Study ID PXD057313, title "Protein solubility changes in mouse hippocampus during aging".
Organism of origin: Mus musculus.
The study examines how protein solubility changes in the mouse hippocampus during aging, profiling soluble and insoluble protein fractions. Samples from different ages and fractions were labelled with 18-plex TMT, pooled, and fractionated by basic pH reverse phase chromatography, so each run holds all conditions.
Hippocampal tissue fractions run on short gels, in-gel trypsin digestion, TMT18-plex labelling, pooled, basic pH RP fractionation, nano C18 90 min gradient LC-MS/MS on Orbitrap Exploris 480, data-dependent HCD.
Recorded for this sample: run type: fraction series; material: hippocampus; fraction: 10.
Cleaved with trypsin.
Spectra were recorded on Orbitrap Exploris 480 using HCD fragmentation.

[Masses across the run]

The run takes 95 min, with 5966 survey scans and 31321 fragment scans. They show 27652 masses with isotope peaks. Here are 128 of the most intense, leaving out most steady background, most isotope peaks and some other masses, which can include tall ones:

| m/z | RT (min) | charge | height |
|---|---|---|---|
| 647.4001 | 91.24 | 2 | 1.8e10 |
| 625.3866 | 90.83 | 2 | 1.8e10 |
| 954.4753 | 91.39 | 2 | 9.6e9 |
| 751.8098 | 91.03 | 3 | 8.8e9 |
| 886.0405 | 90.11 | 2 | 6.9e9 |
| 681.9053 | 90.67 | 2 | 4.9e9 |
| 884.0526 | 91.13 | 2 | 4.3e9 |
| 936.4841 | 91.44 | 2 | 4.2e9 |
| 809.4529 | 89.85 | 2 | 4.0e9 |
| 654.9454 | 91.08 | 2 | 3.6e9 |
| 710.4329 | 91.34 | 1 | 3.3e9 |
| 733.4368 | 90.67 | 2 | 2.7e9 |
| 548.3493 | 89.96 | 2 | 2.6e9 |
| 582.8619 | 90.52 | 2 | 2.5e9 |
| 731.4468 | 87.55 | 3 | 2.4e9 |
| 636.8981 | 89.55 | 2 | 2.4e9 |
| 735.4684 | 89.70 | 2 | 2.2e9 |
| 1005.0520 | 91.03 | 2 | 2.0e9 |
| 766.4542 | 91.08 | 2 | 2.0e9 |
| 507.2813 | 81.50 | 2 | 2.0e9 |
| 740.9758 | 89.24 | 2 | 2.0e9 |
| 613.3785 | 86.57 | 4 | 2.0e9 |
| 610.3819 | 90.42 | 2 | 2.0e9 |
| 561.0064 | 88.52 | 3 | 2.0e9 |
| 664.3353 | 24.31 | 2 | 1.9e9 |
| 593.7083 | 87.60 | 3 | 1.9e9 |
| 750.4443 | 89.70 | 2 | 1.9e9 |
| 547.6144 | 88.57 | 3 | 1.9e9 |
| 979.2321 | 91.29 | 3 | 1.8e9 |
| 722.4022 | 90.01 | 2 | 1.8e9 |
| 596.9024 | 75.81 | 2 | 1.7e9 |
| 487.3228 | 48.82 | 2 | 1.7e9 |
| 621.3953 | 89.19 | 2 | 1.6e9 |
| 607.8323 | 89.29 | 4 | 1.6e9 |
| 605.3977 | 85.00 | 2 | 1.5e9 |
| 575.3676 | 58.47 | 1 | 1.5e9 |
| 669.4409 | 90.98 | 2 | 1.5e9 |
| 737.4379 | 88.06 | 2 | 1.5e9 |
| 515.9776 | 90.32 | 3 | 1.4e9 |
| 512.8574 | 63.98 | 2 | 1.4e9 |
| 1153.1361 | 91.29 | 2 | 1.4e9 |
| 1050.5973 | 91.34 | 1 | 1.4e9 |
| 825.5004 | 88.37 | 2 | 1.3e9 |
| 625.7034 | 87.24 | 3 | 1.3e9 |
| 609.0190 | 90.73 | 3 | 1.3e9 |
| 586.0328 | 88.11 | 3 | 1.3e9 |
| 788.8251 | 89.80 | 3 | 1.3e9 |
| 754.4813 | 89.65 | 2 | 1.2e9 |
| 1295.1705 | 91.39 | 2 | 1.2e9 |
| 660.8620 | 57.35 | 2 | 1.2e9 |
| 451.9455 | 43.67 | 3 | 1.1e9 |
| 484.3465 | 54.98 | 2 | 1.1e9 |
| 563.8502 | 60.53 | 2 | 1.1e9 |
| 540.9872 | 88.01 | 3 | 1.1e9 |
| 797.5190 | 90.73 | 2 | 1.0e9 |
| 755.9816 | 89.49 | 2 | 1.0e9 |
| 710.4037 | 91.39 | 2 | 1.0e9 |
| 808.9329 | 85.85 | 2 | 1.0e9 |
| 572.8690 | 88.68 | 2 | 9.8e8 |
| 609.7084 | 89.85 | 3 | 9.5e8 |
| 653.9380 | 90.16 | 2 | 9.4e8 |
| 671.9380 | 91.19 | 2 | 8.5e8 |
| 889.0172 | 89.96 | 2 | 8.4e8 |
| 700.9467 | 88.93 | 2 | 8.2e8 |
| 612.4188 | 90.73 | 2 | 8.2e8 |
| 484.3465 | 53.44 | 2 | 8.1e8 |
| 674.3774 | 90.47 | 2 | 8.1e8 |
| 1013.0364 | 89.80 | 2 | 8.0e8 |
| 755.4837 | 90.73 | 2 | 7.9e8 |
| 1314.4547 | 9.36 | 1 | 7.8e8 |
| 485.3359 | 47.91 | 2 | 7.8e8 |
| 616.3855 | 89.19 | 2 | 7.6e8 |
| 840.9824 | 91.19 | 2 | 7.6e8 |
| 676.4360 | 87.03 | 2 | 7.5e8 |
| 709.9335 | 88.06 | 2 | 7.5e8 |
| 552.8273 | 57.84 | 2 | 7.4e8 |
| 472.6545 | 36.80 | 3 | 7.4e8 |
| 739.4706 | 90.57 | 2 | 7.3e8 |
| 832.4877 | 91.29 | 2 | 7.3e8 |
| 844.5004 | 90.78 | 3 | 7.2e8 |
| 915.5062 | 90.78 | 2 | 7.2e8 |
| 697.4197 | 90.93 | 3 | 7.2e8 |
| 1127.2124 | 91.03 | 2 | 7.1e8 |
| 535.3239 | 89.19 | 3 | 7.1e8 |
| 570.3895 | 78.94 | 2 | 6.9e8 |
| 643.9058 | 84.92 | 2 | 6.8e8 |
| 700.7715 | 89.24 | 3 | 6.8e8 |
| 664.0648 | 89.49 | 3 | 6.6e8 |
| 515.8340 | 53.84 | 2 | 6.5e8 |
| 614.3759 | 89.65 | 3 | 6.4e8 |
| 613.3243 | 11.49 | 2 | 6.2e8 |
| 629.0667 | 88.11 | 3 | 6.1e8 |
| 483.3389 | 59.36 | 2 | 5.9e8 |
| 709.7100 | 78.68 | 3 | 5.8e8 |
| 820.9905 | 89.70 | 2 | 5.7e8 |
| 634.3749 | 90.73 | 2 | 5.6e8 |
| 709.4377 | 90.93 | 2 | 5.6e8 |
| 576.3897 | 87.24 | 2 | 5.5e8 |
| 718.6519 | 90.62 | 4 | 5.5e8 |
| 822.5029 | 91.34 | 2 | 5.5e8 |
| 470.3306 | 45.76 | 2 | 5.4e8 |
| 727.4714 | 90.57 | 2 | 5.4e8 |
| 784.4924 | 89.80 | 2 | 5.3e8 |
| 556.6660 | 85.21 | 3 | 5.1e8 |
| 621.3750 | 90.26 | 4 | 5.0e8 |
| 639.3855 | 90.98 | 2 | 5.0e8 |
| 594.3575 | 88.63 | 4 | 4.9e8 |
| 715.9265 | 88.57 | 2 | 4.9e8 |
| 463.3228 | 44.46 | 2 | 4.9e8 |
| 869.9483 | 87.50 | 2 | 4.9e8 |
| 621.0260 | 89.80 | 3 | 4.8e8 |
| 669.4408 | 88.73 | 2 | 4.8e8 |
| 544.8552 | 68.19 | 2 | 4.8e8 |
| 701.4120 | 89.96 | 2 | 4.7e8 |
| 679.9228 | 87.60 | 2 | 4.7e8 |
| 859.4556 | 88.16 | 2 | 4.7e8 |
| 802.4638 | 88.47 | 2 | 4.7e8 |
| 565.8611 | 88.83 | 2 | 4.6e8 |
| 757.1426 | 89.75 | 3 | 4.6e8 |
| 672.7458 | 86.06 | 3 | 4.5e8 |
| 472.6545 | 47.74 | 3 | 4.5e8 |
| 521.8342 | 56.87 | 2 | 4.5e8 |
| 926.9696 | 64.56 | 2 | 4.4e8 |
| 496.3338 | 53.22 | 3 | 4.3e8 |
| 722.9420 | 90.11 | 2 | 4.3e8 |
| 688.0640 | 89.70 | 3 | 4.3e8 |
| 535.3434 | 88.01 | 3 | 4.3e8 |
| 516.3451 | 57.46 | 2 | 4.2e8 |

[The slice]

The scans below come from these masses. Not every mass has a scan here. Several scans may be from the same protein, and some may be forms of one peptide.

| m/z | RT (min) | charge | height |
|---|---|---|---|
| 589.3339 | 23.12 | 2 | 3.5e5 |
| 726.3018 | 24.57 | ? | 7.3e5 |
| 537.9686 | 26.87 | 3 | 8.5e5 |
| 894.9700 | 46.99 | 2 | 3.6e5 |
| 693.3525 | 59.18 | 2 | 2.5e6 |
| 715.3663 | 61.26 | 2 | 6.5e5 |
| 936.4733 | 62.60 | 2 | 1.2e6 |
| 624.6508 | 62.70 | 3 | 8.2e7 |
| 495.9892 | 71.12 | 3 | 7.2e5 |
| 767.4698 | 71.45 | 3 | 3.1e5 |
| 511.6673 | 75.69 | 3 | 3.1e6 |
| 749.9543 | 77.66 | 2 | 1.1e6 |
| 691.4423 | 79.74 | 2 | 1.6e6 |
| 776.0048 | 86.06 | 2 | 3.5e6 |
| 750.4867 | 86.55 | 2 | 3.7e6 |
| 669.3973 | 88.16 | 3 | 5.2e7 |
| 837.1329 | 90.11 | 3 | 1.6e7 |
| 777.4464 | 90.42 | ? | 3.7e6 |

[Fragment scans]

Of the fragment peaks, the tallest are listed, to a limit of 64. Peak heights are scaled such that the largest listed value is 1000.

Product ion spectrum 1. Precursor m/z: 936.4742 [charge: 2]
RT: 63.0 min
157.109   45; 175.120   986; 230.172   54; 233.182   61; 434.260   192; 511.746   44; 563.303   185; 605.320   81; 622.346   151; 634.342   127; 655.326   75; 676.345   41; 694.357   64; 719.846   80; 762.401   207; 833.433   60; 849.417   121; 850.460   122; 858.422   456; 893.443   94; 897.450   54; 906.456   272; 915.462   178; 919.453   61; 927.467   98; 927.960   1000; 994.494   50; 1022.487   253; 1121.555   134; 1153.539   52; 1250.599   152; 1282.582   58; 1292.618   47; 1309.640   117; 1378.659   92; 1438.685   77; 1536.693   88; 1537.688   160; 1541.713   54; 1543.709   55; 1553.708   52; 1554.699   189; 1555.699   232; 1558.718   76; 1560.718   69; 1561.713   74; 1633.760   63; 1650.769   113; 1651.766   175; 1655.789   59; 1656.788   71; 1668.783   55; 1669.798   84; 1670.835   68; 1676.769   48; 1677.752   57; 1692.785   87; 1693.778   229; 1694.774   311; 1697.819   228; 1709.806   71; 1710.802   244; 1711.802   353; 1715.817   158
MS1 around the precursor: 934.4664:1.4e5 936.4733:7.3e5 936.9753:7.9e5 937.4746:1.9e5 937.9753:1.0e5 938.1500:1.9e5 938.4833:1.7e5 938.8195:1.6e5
Plausible peptides:
- (tmtpro)-EEAQMEVEQYRR	firm, 99%
Protein: V-type proton ATPase subunit G 2 (Atp6v1g2, Q9WTT4)
What each peak is:
m/z 157.109: y1-H2O
m/z 175.120: y1
m/z 434.260: b1
m/z 563.303: b2
m/z 605.320: y4-NH3
m/z 622.346: y4
m/z 634.342: b3
m/z 655.326: y10 2+
m/z 719.846: y11 2+
m/z 762.401: b4
m/z 833.433: y6-NH3
m/z 849.417: b11 2+
m/z 850.460: y6
m/z 893.443: b5
m/z 927.467: parent-H2O 2+
m/z 927.960: parent-NH3 2+
m/z 994.494: a6
m/z 1022.487: b6
m/z 1121.555: b7
m/z 1250.599: b8
m/z 1292.618: y10-NH3
m/z 1309.640: y10
m/z 1378.659: b9
m/z 1438.685: y11
m/z 1541.713: b10
m/z 1697.819: b11

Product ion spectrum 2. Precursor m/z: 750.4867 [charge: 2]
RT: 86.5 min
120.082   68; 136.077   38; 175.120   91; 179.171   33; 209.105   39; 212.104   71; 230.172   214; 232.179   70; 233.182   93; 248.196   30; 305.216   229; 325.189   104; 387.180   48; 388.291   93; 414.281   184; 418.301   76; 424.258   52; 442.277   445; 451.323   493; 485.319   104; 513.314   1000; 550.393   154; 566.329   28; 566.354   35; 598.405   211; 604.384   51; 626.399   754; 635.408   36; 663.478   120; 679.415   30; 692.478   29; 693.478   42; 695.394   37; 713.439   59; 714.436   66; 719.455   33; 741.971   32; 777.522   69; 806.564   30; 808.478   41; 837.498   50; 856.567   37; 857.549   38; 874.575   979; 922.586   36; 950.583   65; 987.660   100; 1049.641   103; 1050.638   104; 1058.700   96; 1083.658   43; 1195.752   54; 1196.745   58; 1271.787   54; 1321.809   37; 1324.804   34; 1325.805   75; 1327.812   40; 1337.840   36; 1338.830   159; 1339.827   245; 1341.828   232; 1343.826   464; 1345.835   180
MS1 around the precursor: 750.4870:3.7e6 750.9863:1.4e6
Plausible peptides:
- (tmtpro)-HAIPNLVK(tmtpro)	firm, 99%
Protein: Catenin delta-1 (Ctnnd1, P30999)
What each peak is:
m/z 212.104: PN internal
m/z 305.216: tag ion
m/z 325.189: IPN internal
m/z 414.281: a1
m/z 424.258: PNLV internal
m/z 442.277: b1
m/z 451.323: y1
m/z 485.319: a2
m/z 513.314: b2
m/z 550.393: y2
m/z 598.405: a3
m/z 626.399: b3
m/z 663.478: y3
m/z 741.971: parent-NH3 2+
m/z 777.522: y4
m/z 837.498: b5
m/z 857.549: y5-NH3
m/z 874.575: y5
m/z 922.586: a6
m/z 950.583: b6
m/z 987.660: y6
m/z 1058.700: y7

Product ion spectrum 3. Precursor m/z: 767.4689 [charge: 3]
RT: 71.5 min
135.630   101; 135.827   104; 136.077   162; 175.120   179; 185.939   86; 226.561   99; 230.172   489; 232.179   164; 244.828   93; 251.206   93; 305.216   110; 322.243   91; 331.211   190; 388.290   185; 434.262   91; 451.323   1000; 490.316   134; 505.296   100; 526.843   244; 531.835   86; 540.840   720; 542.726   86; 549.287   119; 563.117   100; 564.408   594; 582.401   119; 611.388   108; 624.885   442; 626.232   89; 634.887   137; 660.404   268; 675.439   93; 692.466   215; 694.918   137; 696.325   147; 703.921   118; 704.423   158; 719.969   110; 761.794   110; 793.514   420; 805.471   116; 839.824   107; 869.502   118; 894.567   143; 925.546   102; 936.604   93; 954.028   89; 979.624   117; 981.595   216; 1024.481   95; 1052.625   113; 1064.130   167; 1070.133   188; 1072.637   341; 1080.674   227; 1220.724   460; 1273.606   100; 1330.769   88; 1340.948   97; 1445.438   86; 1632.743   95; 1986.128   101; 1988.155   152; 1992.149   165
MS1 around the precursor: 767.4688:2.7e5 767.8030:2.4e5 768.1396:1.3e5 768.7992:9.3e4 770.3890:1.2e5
Plausible peptides:
- (tmtpro)-K(tmtpro)QNTPAASTTQLK(tmtpro)	firm, 99%
Protein: Coiled-coil and C2 domain-containing protein 1A (Cc2d1a, Q8K1A6)
What each peak is:
m/z 305.216: tag ion
m/z 451.323: y1
m/z 490.316: b3 2+
m/z 531.835: b4-H2O 2+
m/z 540.840: b4 2+
m/z 564.408: y2
m/z 624.885: b6 2+
m/z 660.404: b7 2+
m/z 675.439: y3-NH3
m/z 692.466: y3
m/z 694.918: b8-H2O 2+
m/z 703.921: b8 2+
m/z 704.423: b8 2+ isotope
m/z 761.794: parent-NH3 3+
m/z 793.514: y4
m/z 894.567: y5
m/z 925.546: b12 2+
m/z 979.624: b3
m/z 981.595: y6
m/z 1052.625: y7
m/z 1080.674: b4
m/z 1220.724: y9

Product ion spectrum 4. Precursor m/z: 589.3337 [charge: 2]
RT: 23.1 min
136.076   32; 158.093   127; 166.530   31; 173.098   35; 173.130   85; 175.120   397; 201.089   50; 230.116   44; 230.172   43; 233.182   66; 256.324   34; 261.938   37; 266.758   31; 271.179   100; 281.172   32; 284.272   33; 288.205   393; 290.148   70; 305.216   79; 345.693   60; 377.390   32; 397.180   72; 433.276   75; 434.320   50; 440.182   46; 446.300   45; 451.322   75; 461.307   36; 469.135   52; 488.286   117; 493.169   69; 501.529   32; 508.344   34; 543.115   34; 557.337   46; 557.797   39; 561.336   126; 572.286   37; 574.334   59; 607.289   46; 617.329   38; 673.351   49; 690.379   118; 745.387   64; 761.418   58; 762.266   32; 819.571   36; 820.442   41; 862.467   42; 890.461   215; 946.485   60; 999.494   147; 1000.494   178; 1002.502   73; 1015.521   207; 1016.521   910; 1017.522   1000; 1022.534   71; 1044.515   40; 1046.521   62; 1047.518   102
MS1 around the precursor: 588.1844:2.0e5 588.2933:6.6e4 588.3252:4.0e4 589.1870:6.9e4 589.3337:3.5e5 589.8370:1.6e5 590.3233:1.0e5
Plausible peptides:
- (tmtpro)-QQEAELR	good, 85%
Protein: A-kinase anchoring protein 17A (Akap17a, A0AAA9WW07)
What each peak is:
m/z 158.093: y1-NH3
m/z 175.120: y1
m/z 271.179: y2-NH3
m/z 288.205: y2
m/z 305.216: tag ion
m/z 433.276: b1
m/z 488.286: y4
m/z 561.336: b2
m/z 617.329: y5
m/z 673.351: b3-NH3
m/z 690.379: b3
m/z 745.387: y6
m/z 761.418: b4
m/z 862.467: a5
m/z 890.461: b5

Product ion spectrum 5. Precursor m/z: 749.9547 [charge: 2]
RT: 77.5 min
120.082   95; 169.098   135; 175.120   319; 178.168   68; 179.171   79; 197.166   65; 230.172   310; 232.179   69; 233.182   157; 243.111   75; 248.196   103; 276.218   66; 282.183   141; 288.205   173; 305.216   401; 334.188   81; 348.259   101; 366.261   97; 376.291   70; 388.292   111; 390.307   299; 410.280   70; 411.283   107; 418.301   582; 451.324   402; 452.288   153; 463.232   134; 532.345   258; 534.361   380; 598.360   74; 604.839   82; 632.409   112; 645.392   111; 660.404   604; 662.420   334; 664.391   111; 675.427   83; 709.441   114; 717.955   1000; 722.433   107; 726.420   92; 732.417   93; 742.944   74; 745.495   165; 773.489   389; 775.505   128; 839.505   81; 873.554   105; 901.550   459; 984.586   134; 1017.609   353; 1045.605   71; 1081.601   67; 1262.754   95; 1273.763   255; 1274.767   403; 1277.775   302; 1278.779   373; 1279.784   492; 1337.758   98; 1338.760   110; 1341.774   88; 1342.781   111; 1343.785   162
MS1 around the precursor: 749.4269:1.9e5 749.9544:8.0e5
Plausible peptides:
- (tmtpro)-INQIQM(ox)K(tmtpro)	firm, 99%
Protein: Cullin-4A (Cul4a, Q3TCH7) (or a close relative)
What each peak is:
m/z 305.216: tag ion
m/z 390.307: a1
m/z 418.301: b1
m/z 451.324: y1
m/z 532.345: b2
m/z 534.361: y2-CH4SO
m/z 598.360: y2
m/z 632.409: a3
m/z 660.404: b3
m/z 662.420: y3-CH4SO
m/z 717.955: parent-CH4SO 2+
m/z 726.420: y3
m/z 745.495: a4
m/z 773.489: b4
m/z 775.505: y4-CH4SO
m/z 839.505: y4
m/z 873.554: a5
m/z 901.550: b5
m/z 984.586: b6-CH4SO
m/z 1017.609: y6-CH4SO
m/z 1081.601: y6

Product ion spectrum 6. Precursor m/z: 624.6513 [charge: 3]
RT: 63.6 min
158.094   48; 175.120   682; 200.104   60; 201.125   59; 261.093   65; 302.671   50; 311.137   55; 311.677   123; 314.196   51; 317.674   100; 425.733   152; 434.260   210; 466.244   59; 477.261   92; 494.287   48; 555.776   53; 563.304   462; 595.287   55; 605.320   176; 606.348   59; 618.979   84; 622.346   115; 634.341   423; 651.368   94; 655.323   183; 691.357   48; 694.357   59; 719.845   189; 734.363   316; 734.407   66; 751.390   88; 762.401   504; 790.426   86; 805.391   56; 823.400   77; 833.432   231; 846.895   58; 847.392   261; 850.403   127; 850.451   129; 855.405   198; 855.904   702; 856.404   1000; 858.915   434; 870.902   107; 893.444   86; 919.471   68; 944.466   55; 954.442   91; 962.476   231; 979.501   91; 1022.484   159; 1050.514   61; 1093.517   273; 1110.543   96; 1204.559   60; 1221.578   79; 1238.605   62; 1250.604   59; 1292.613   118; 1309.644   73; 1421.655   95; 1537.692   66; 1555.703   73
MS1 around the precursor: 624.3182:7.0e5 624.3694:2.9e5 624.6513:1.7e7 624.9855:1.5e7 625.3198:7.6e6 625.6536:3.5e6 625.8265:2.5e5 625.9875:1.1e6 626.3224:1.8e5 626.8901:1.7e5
The same neutral mass as scan 1, at another charge. The peaks in common include that scan's b6, b8, y1, y4, y6, y10, y10 2+ and y11 2+.
Plausible peptides:
- (tmtpro)-EEAQMEVEQYRR	firm, 99%
Protein: V-type proton ATPase subunit G 2 (Atp6v1g2, Q9WTT4)
What each peak is:
m/z 158.094: y1-NH3
m/z 175.120: y1
m/z 200.104: AQ internal
m/z 261.093: ME internal
m/z 311.677: y4 2+
m/z 314.196: y2-NH3
m/z 425.733: y6 2+
m/z 434.260: b1
m/z 477.261: y3-NH3
m/z 494.287: y3
m/z 555.776: y8 2+
m/z 563.304: b2
m/z 605.320: y4-NH3
m/z 606.348: a3
m/z 618.979: parent-NH3 3+
m/z 622.346: y4
m/z 634.341: b3
m/z 655.323: y10 2+
m/z 719.845: y11 2+
m/z 734.363: y5-NH3
m/z 734.407: a4
m/z 751.390: y5
m/z 762.401: b4
m/z 833.432: y6-NH3
m/z 850.451: y6
m/z 893.444: b5
m/z 962.476: y7-NH3
m/z 979.501: y7
m/z 1022.484: b6
m/z 1093.517: y8-NH3
m/z 1110.543: y8
m/z 1221.578: y9-NH3
m/z 1238.605: y9
m/z 1250.604: b8
m/z 1292.613: y10-NH3
m/z 1309.644: y10
m/z 1421.655: y11-NH3

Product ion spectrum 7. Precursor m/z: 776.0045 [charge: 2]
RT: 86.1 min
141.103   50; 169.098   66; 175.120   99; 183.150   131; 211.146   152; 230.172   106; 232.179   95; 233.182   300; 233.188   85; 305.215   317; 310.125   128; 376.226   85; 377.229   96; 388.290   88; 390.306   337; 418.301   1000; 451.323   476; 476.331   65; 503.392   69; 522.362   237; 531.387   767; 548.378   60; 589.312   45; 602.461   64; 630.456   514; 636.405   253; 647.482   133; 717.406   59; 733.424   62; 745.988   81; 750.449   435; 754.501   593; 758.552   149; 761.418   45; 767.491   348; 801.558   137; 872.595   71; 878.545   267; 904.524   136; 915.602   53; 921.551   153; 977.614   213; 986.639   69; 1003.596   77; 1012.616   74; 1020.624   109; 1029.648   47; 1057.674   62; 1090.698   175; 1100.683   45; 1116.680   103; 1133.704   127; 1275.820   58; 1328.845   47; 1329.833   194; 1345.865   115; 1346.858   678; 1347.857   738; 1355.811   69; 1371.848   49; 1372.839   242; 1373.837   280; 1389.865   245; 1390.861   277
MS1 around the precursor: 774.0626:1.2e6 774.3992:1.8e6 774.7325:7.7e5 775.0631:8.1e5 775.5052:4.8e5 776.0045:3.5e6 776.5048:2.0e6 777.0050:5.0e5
Plausible peptides:
- (tmtpro)-ILVDRQAK(tmtpro)	fair, 65%
Protein: La-related protein 7 (Larp7, Q05CL8), if the peptide is right
What each peak is:
m/z 305.215: tag ion
m/z 390.306: a1
m/z 418.301: b1
m/z 451.323: y1
m/z 503.392: a2
m/z 522.362: y2
m/z 531.387: b2
m/z 602.461: a3
m/z 630.456: b3
m/z 767.491: parent-NH3 2+
m/z 904.524: y5-NH3
m/z 921.551: y5
m/z 1003.596: y6-NH3
m/z 1012.616: b6-NH3
m/z 1020.624: y6
m/z 1029.648: b6
m/z 1100.683: b7
m/z 1116.680: y7-NH3
m/z 1133.704: y7

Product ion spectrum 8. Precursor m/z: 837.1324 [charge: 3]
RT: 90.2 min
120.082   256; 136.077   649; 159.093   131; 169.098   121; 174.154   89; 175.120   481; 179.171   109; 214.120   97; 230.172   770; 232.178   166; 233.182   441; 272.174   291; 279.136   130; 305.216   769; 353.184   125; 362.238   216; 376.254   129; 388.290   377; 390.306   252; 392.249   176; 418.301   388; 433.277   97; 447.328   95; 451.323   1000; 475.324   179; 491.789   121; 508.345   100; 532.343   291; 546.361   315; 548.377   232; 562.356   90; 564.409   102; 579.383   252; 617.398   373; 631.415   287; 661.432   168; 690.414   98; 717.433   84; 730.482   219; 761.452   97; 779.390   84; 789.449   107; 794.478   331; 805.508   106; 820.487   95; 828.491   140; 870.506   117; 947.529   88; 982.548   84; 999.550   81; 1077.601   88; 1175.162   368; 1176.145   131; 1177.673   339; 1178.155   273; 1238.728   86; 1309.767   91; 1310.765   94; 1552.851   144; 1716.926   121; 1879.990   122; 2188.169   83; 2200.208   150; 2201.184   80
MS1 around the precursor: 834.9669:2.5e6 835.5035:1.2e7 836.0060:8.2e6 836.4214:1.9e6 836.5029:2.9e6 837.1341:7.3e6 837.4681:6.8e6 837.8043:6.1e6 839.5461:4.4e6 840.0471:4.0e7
Plausible peptides:
- (tmtpro)-INVYYNEATGNK(tmtpro)YVPR	good, 90%
Protein: Tubulin beta-2B chain (Tubb2b, Q9CWF2)
What each peak is:
m/z 136.077: immonium Y
m/z 175.120: y1
m/z 272.174: y2
m/z 305.216: tag ion
m/z 390.306: a1
m/z 418.301: b1
m/z 532.343: b2
m/z 631.415: b3
m/z 794.478: b4
m/z 1238.728: y8
m/z 1309.767: y9
m/z 1310.765: y9 isotope
m/z 1552.851: y11

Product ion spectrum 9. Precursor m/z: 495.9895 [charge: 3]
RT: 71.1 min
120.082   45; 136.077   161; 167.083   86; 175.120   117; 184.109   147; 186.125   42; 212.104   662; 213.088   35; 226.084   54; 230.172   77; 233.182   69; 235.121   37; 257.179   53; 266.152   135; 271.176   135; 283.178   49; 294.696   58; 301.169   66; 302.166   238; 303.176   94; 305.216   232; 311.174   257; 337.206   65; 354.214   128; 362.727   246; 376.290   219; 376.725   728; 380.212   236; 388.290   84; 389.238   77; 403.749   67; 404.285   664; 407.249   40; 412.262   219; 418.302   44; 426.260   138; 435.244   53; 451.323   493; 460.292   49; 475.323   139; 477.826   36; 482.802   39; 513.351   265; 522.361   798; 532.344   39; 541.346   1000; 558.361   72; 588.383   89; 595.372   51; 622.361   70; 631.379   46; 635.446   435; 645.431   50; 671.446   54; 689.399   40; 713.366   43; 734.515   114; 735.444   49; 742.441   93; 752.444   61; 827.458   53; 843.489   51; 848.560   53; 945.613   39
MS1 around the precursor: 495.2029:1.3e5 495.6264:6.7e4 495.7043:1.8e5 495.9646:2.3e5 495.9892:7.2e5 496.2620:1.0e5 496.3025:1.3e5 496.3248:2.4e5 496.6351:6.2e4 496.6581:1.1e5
Plausible peptides:
- (tmtpro)-VHPNVLAK(tmtpro)	firm, 99%
Protein: Pseudouridylate synthase RPUSD4, mitochondrial (Rpusd4, Q9CWX4)
What each peak is:
m/z 184.109: PN-CO internal
m/z 212.104: PN internal
m/z 235.121: HP internal
m/z 271.176: b2 2+
m/z 305.216: tag ion
m/z 311.174: PNV internal
m/z 376.290: a1
m/z 376.725: b4 2+
m/z 404.285: b1
m/z 426.260: b5 2+
m/z 451.323: y1
m/z 482.802: b6 2+
m/z 513.351: a2
m/z 522.361: y2
m/z 541.346: b2
m/z 635.446: y3
m/z 734.515: y4
m/z 752.444: b4
m/z 848.560: y5
m/z 945.613: y6

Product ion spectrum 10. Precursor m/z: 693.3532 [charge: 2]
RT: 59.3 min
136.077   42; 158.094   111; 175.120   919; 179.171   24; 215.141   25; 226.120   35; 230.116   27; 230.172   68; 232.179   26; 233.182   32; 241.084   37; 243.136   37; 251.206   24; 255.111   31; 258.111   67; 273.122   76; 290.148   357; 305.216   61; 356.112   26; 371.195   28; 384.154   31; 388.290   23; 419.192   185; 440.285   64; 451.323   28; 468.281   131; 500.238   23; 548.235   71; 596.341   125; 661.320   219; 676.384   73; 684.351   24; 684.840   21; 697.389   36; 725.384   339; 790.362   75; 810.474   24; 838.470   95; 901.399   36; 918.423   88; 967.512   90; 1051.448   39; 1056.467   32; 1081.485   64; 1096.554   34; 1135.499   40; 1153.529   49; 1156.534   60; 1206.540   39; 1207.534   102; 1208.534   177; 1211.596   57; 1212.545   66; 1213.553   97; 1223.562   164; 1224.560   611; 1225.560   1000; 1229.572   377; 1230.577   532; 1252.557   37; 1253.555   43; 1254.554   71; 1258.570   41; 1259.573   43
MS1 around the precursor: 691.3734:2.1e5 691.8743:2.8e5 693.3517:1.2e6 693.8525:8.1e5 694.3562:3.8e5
Plausible peptides:
- (tmtpro)-YQEIEEDR	firm, 99%
Protein: Coiled-coil domain-containing protein 9 (Ccdc9, Q8VC31) (or a close relative)
What each peak is:
m/z 136.077: immonium Y
m/z 158.094: y1-NH3
m/z 175.120: y1
m/z 215.141: EI-CO internal
m/z 230.116: QE-CO internal
m/z 243.136: EI internal
m/z 258.111: QE internal
m/z 273.122: y2-NH3
m/z 290.148: y2
m/z 305.216: tag ion
m/z 371.195: QEI internal
m/z 419.192: y3
m/z 440.285: a1
m/z 468.281: b1
m/z 500.238: QEIE internal
m/z 548.235: y4
m/z 596.341: b2
m/z 661.320: y5
m/z 684.351: parent-H2O 2+
m/z 684.840: parent-NH3 2+
m/z 697.389: a3
m/z 725.384: b3
m/z 790.362: y6
m/z 810.474: a4
m/z 838.470: b4
m/z 901.399: y7-NH3
m/z 918.423: y7
m/z 967.512: b5
m/z 1096.554: b6

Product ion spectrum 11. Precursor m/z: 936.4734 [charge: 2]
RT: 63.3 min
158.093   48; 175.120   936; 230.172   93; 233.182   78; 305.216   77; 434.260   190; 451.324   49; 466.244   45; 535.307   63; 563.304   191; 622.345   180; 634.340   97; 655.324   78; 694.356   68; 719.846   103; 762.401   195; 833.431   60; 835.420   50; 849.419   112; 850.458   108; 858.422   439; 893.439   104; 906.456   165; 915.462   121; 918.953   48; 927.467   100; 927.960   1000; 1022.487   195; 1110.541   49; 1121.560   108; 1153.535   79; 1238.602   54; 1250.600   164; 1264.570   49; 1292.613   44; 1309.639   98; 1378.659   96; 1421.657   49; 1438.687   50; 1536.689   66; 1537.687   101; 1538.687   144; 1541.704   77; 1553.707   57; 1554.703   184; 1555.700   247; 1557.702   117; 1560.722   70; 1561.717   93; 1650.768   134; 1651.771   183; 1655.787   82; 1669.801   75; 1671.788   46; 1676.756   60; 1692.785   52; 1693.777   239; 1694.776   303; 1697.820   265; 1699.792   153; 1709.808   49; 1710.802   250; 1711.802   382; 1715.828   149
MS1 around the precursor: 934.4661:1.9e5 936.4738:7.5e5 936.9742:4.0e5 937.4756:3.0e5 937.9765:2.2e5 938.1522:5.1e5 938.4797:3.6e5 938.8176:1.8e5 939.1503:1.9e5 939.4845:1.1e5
Same neutral mass as scan 6, in a different charge state and at about the same time. Recurring here: scan 6's y1, y4, y6, y8, y9, y10, y10 2+ and y11 2+.
Plausible peptides:
- (tmtpro)-EEAQMEVEQYRR	firm, 99%
Protein: V-type proton ATPase subunit G 2 (Atp6v1g2, Q9WTT4)
What each peak is:
m/z 158.093: y1-NH3
m/z 175.120: y1
m/z 305.216: tag ion
m/z 434.260: b1
m/z 535.307: a2
m/z 563.304: b2
m/z 622.345: y4
m/z 634.340: b3
m/z 655.324: y10 2+
m/z 719.846: y11 2+
m/z 762.401: b4
m/z 833.431: y6-NH3
m/z 849.419: b11 2+
m/z 850.458: y6
m/z 893.439: b5
m/z 927.467: parent-H2O 2+
m/z 927.960: parent-NH3 2+
m/z 1022.487: b6
m/z 1110.541: y8
m/z 1121.560: b7
m/z 1238.602: y9
m/z 1250.600: b8
m/z 1292.613: y10-NH3
m/z 1309.639: y10
m/z 1378.659: b9
m/z 1421.657: y11-NH3
m/z 1438.687: y11
m/z 1697.820: b11

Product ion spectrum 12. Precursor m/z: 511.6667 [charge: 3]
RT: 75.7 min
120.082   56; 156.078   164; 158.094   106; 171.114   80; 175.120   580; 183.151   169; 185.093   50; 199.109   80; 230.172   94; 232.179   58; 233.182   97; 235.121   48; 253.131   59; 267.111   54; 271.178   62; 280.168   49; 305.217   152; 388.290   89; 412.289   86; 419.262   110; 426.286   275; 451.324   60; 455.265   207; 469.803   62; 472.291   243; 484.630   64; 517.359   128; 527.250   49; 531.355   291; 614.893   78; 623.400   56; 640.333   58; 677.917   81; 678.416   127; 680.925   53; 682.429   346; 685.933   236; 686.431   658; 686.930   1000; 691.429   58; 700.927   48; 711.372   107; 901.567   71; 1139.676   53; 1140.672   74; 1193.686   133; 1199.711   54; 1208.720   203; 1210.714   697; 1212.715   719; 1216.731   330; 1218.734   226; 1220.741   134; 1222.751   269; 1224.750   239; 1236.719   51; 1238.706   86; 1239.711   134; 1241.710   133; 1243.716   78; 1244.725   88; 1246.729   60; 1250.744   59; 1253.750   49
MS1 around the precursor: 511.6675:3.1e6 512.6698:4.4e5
Plausible peptides:
- (tmtpro)-NK(tmtpro)PIPSLR	firm, 98%
Protein: La-related protein 7 (Larp7, Q05CL8)
What each peak is:
m/z 158.094: y1-NH3
m/z 175.120: y1
m/z 271.178: y2-NH3
m/z 305.217: tag ion
m/z 419.262: b1
m/z 426.286: b2 2+
m/z 455.265: y4-NH3
m/z 472.291: y4
m/z 531.355: b4 2+
m/z 623.400: b6 2+
m/z 682.429: y6

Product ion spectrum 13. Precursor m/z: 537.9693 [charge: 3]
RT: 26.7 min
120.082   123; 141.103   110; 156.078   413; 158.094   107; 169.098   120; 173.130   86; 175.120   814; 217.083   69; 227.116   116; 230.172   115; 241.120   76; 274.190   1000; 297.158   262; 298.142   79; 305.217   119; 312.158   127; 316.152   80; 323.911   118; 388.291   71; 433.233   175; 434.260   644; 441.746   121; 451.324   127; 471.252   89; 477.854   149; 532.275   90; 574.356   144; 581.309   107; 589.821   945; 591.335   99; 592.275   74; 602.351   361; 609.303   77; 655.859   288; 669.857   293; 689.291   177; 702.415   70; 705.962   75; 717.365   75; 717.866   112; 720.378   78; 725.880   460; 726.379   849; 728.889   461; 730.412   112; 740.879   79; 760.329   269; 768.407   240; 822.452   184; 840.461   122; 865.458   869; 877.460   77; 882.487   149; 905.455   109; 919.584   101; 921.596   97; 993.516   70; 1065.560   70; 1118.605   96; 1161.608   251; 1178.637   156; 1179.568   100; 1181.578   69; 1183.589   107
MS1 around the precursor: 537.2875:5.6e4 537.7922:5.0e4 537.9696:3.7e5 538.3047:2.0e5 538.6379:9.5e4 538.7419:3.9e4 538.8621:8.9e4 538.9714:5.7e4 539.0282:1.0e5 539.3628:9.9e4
Plausible peptides:
- (tmtpro)-EPAQPPREEVR	firm, 99%
Protein: [F-actin]-monooxygenase MICAL3 (Mical3, Q8CJ19)
What each peak is:
m/z 141.103: PA-CO internal
m/z 158.094: y1-NH3
m/z 169.098: PA internal
m/z 175.120: y1
m/z 274.190: y2
m/z 297.158: PAQ internal
m/z 305.217: tag ion
m/z 433.233: y7-NH3 2+
m/z 434.260: b1
m/z 441.746: y7 2+
m/z 532.275: y4
m/z 574.356: a3
m/z 581.309: y10-NH3 2+
m/z 589.821: y10 2+
m/z 602.351: b3
m/z 609.303: PPREE internal
m/z 669.857: b9 2+
m/z 702.415: a4
m/z 730.412: b4
m/z 768.407: y6-NH3
m/z 865.458: y7-NH3
m/z 882.487: y7
m/z 993.516: y8-NH3
m/z 1161.608: y10-NH3
m/z 1178.637: y10

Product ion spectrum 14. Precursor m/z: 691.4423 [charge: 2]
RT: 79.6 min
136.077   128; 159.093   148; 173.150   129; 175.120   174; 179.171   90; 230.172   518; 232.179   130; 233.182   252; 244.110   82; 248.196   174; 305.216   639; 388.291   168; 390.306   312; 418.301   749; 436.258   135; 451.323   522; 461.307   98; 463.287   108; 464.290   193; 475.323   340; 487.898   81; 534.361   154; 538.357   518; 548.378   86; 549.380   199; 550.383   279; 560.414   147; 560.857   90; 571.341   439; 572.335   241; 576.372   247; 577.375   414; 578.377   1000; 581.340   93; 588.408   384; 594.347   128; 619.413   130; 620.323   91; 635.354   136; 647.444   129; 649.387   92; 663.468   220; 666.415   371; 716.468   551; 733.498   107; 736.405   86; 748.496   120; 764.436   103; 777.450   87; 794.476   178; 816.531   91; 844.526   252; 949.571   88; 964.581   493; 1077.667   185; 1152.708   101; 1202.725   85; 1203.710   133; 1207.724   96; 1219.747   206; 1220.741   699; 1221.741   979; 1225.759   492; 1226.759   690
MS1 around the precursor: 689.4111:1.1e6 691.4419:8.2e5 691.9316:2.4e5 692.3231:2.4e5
Plausible peptides:
- (tmtpro)-LGLQQSK(tmtpro)	firm, 98%
Protein: Pseudouridylate synthase RPUSD4, mitochondrial (Rpusd4, Q9CWX4)
What each peak is:
m/z 305.216: tag ion
m/z 390.306: a1
m/z 418.301: b1
m/z 451.323: y1
m/z 475.323: b2
m/z 538.357: y2
m/z 560.414: a3
m/z 588.408: b3
m/z 649.387: y3-NH3
m/z 666.415: y3
m/z 716.468: b4
m/z 777.450: y4-NH3
m/z 794.476: y4
m/z 816.531: a5
m/z 844.526: b5
m/z 964.581: y6

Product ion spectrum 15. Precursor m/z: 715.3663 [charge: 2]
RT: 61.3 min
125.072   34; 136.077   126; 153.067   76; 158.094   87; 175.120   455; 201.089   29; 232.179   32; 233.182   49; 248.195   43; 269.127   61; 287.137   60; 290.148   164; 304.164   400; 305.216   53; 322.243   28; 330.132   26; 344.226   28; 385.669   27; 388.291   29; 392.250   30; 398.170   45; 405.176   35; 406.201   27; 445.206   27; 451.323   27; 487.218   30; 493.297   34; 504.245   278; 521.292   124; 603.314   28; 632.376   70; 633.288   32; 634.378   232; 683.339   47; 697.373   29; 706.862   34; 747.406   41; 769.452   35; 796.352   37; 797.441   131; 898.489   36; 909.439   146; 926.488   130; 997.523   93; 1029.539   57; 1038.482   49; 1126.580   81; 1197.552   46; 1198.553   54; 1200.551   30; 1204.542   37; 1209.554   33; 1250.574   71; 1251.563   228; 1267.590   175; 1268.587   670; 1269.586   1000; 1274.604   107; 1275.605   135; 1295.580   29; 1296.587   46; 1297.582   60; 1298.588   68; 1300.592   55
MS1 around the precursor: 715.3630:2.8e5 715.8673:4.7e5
Plausible peptides:
- (tmtpro)-SELYEAEER	firm, 99%
Protein: Programmed cell death protein 7 (Pdcd7, Q9WTY1)
What each peak is:
m/z 136.077: immonium Y
m/z 158.094: y1-NH3
m/z 175.120: y1
m/z 287.137: y2-NH3
m/z 304.164: y2
m/z 305.216: tag ion
m/z 330.132: EAE internal
m/z 392.250: b1
m/z 406.201: ELY internal
m/z 487.218: y4-NH3
m/z 493.297: a2
m/z 504.245: y4
m/z 521.292: b2
m/z 633.288: y5
m/z 634.378: b3
m/z 769.452: a4
m/z 796.352: y6
m/z 797.441: b4
m/z 898.489: a5
m/z 909.439: y7
m/z 926.488: b5
m/z 997.523: b6
m/z 1038.482: y8

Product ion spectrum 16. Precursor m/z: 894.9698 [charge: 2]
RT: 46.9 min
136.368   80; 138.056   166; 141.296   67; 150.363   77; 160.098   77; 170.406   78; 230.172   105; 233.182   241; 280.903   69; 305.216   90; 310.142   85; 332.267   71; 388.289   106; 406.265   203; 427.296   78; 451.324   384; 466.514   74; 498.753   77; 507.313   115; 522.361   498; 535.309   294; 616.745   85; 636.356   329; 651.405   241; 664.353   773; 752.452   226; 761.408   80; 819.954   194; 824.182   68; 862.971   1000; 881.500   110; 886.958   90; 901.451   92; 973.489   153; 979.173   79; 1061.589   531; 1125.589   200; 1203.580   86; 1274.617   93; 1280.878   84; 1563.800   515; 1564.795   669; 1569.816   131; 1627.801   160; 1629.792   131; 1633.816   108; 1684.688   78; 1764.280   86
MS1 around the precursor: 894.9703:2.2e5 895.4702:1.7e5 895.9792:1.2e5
Plausible peptides:
- (tmtpro)-TEEPM(ox)ETEAK(tmtpro)	firm, 99%
Protein: Chromodomain-helicase-DNA-binding protein 4 (Chd4, Q6PDQ2)
What each peak is:
m/z 305.216: tag ion
m/z 406.265: b1
m/z 451.324: y1
m/z 507.313: a2
m/z 522.361: y2
m/z 535.309: b2
m/z 636.356: a3
m/z 651.405: y3
m/z 664.353: b3
m/z 752.452: y4
m/z 761.408: b4
m/z 862.971: parent-CH4SO 2+
m/z 881.500: y5
m/z 973.489: b6-CH4SO
m/z 1061.589: y7-CH4SO
m/z 1125.589: y7
m/z 1203.580: b8-CH4SO
m/z 1274.617: b9-CH4SO

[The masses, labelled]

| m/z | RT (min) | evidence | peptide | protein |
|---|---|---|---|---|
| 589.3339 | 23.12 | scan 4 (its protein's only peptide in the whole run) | (tmtpro)-QQEAELR | Akap17a (rests on one peptide) |
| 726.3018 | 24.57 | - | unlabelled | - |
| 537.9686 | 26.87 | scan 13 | (tmtpro)-EPAQPPREEVR | Mical3 |
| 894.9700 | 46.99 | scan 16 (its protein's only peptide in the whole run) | (tmtpro)-TEEPM(ox)ETEAK(tmtpro) | Chd4 (rests on one peptide) |
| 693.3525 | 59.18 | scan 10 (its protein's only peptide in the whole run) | (tmtpro)-YQEIEEDR | Ccdc9 (or a close relative) (rests on one peptide) |
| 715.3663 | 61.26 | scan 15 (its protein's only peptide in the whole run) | (tmtpro)-SELYEAEER | Pdcd7 (rests on one peptide) |
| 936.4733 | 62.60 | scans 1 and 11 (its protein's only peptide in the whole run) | (tmtpro)-EEAQMEVEQYRR | Atp6v1g2 (rests on one peptide) |
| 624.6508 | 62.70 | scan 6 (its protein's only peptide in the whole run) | (tmtpro)-EEAQMEVEQYRR | Atp6v1g2 (rests on one peptide) |
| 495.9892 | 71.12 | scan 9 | (tmtpro)-VHPNVLAK(tmtpro) | Rpusd4 |
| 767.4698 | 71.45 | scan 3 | (tmtpro)-K(tmtpro)QNTPAASTTQLK(tmtpro) | Cc2d1a |
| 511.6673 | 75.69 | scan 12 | (tmtpro)-NK(tmtpro)PIPSLR | Larp7 |
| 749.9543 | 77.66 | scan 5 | (tmtpro)-INQIQM(ox)K(tmtpro) | Cul4a (or a close relative) |
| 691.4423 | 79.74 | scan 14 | (tmtpro)-LGLQQSK(tmtpro) | Rpusd4 |
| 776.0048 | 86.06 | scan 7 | (tmtpro)-ILVDRQAK(tmtpro) (uncertain) | Larp7, if the peptide is right |
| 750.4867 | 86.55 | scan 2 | (tmtpro)-HAIPNLVK(tmtpro) | Ctnnd1 |
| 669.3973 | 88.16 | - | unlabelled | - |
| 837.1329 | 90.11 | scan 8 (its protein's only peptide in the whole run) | (tmtpro)-INVYYNEATGNK(tmtpro)YVPR | Tubb2b (rests on one peptide) |
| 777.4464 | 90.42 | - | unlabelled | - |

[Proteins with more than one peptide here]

- Scans 9 and 14: 2 peptides of Pseudouridylate synthase RPUSD4, mitochondrial (Rpusd4, Q9CWX4). These scans cover residues 86-93 and 308-314 of its 377 residues.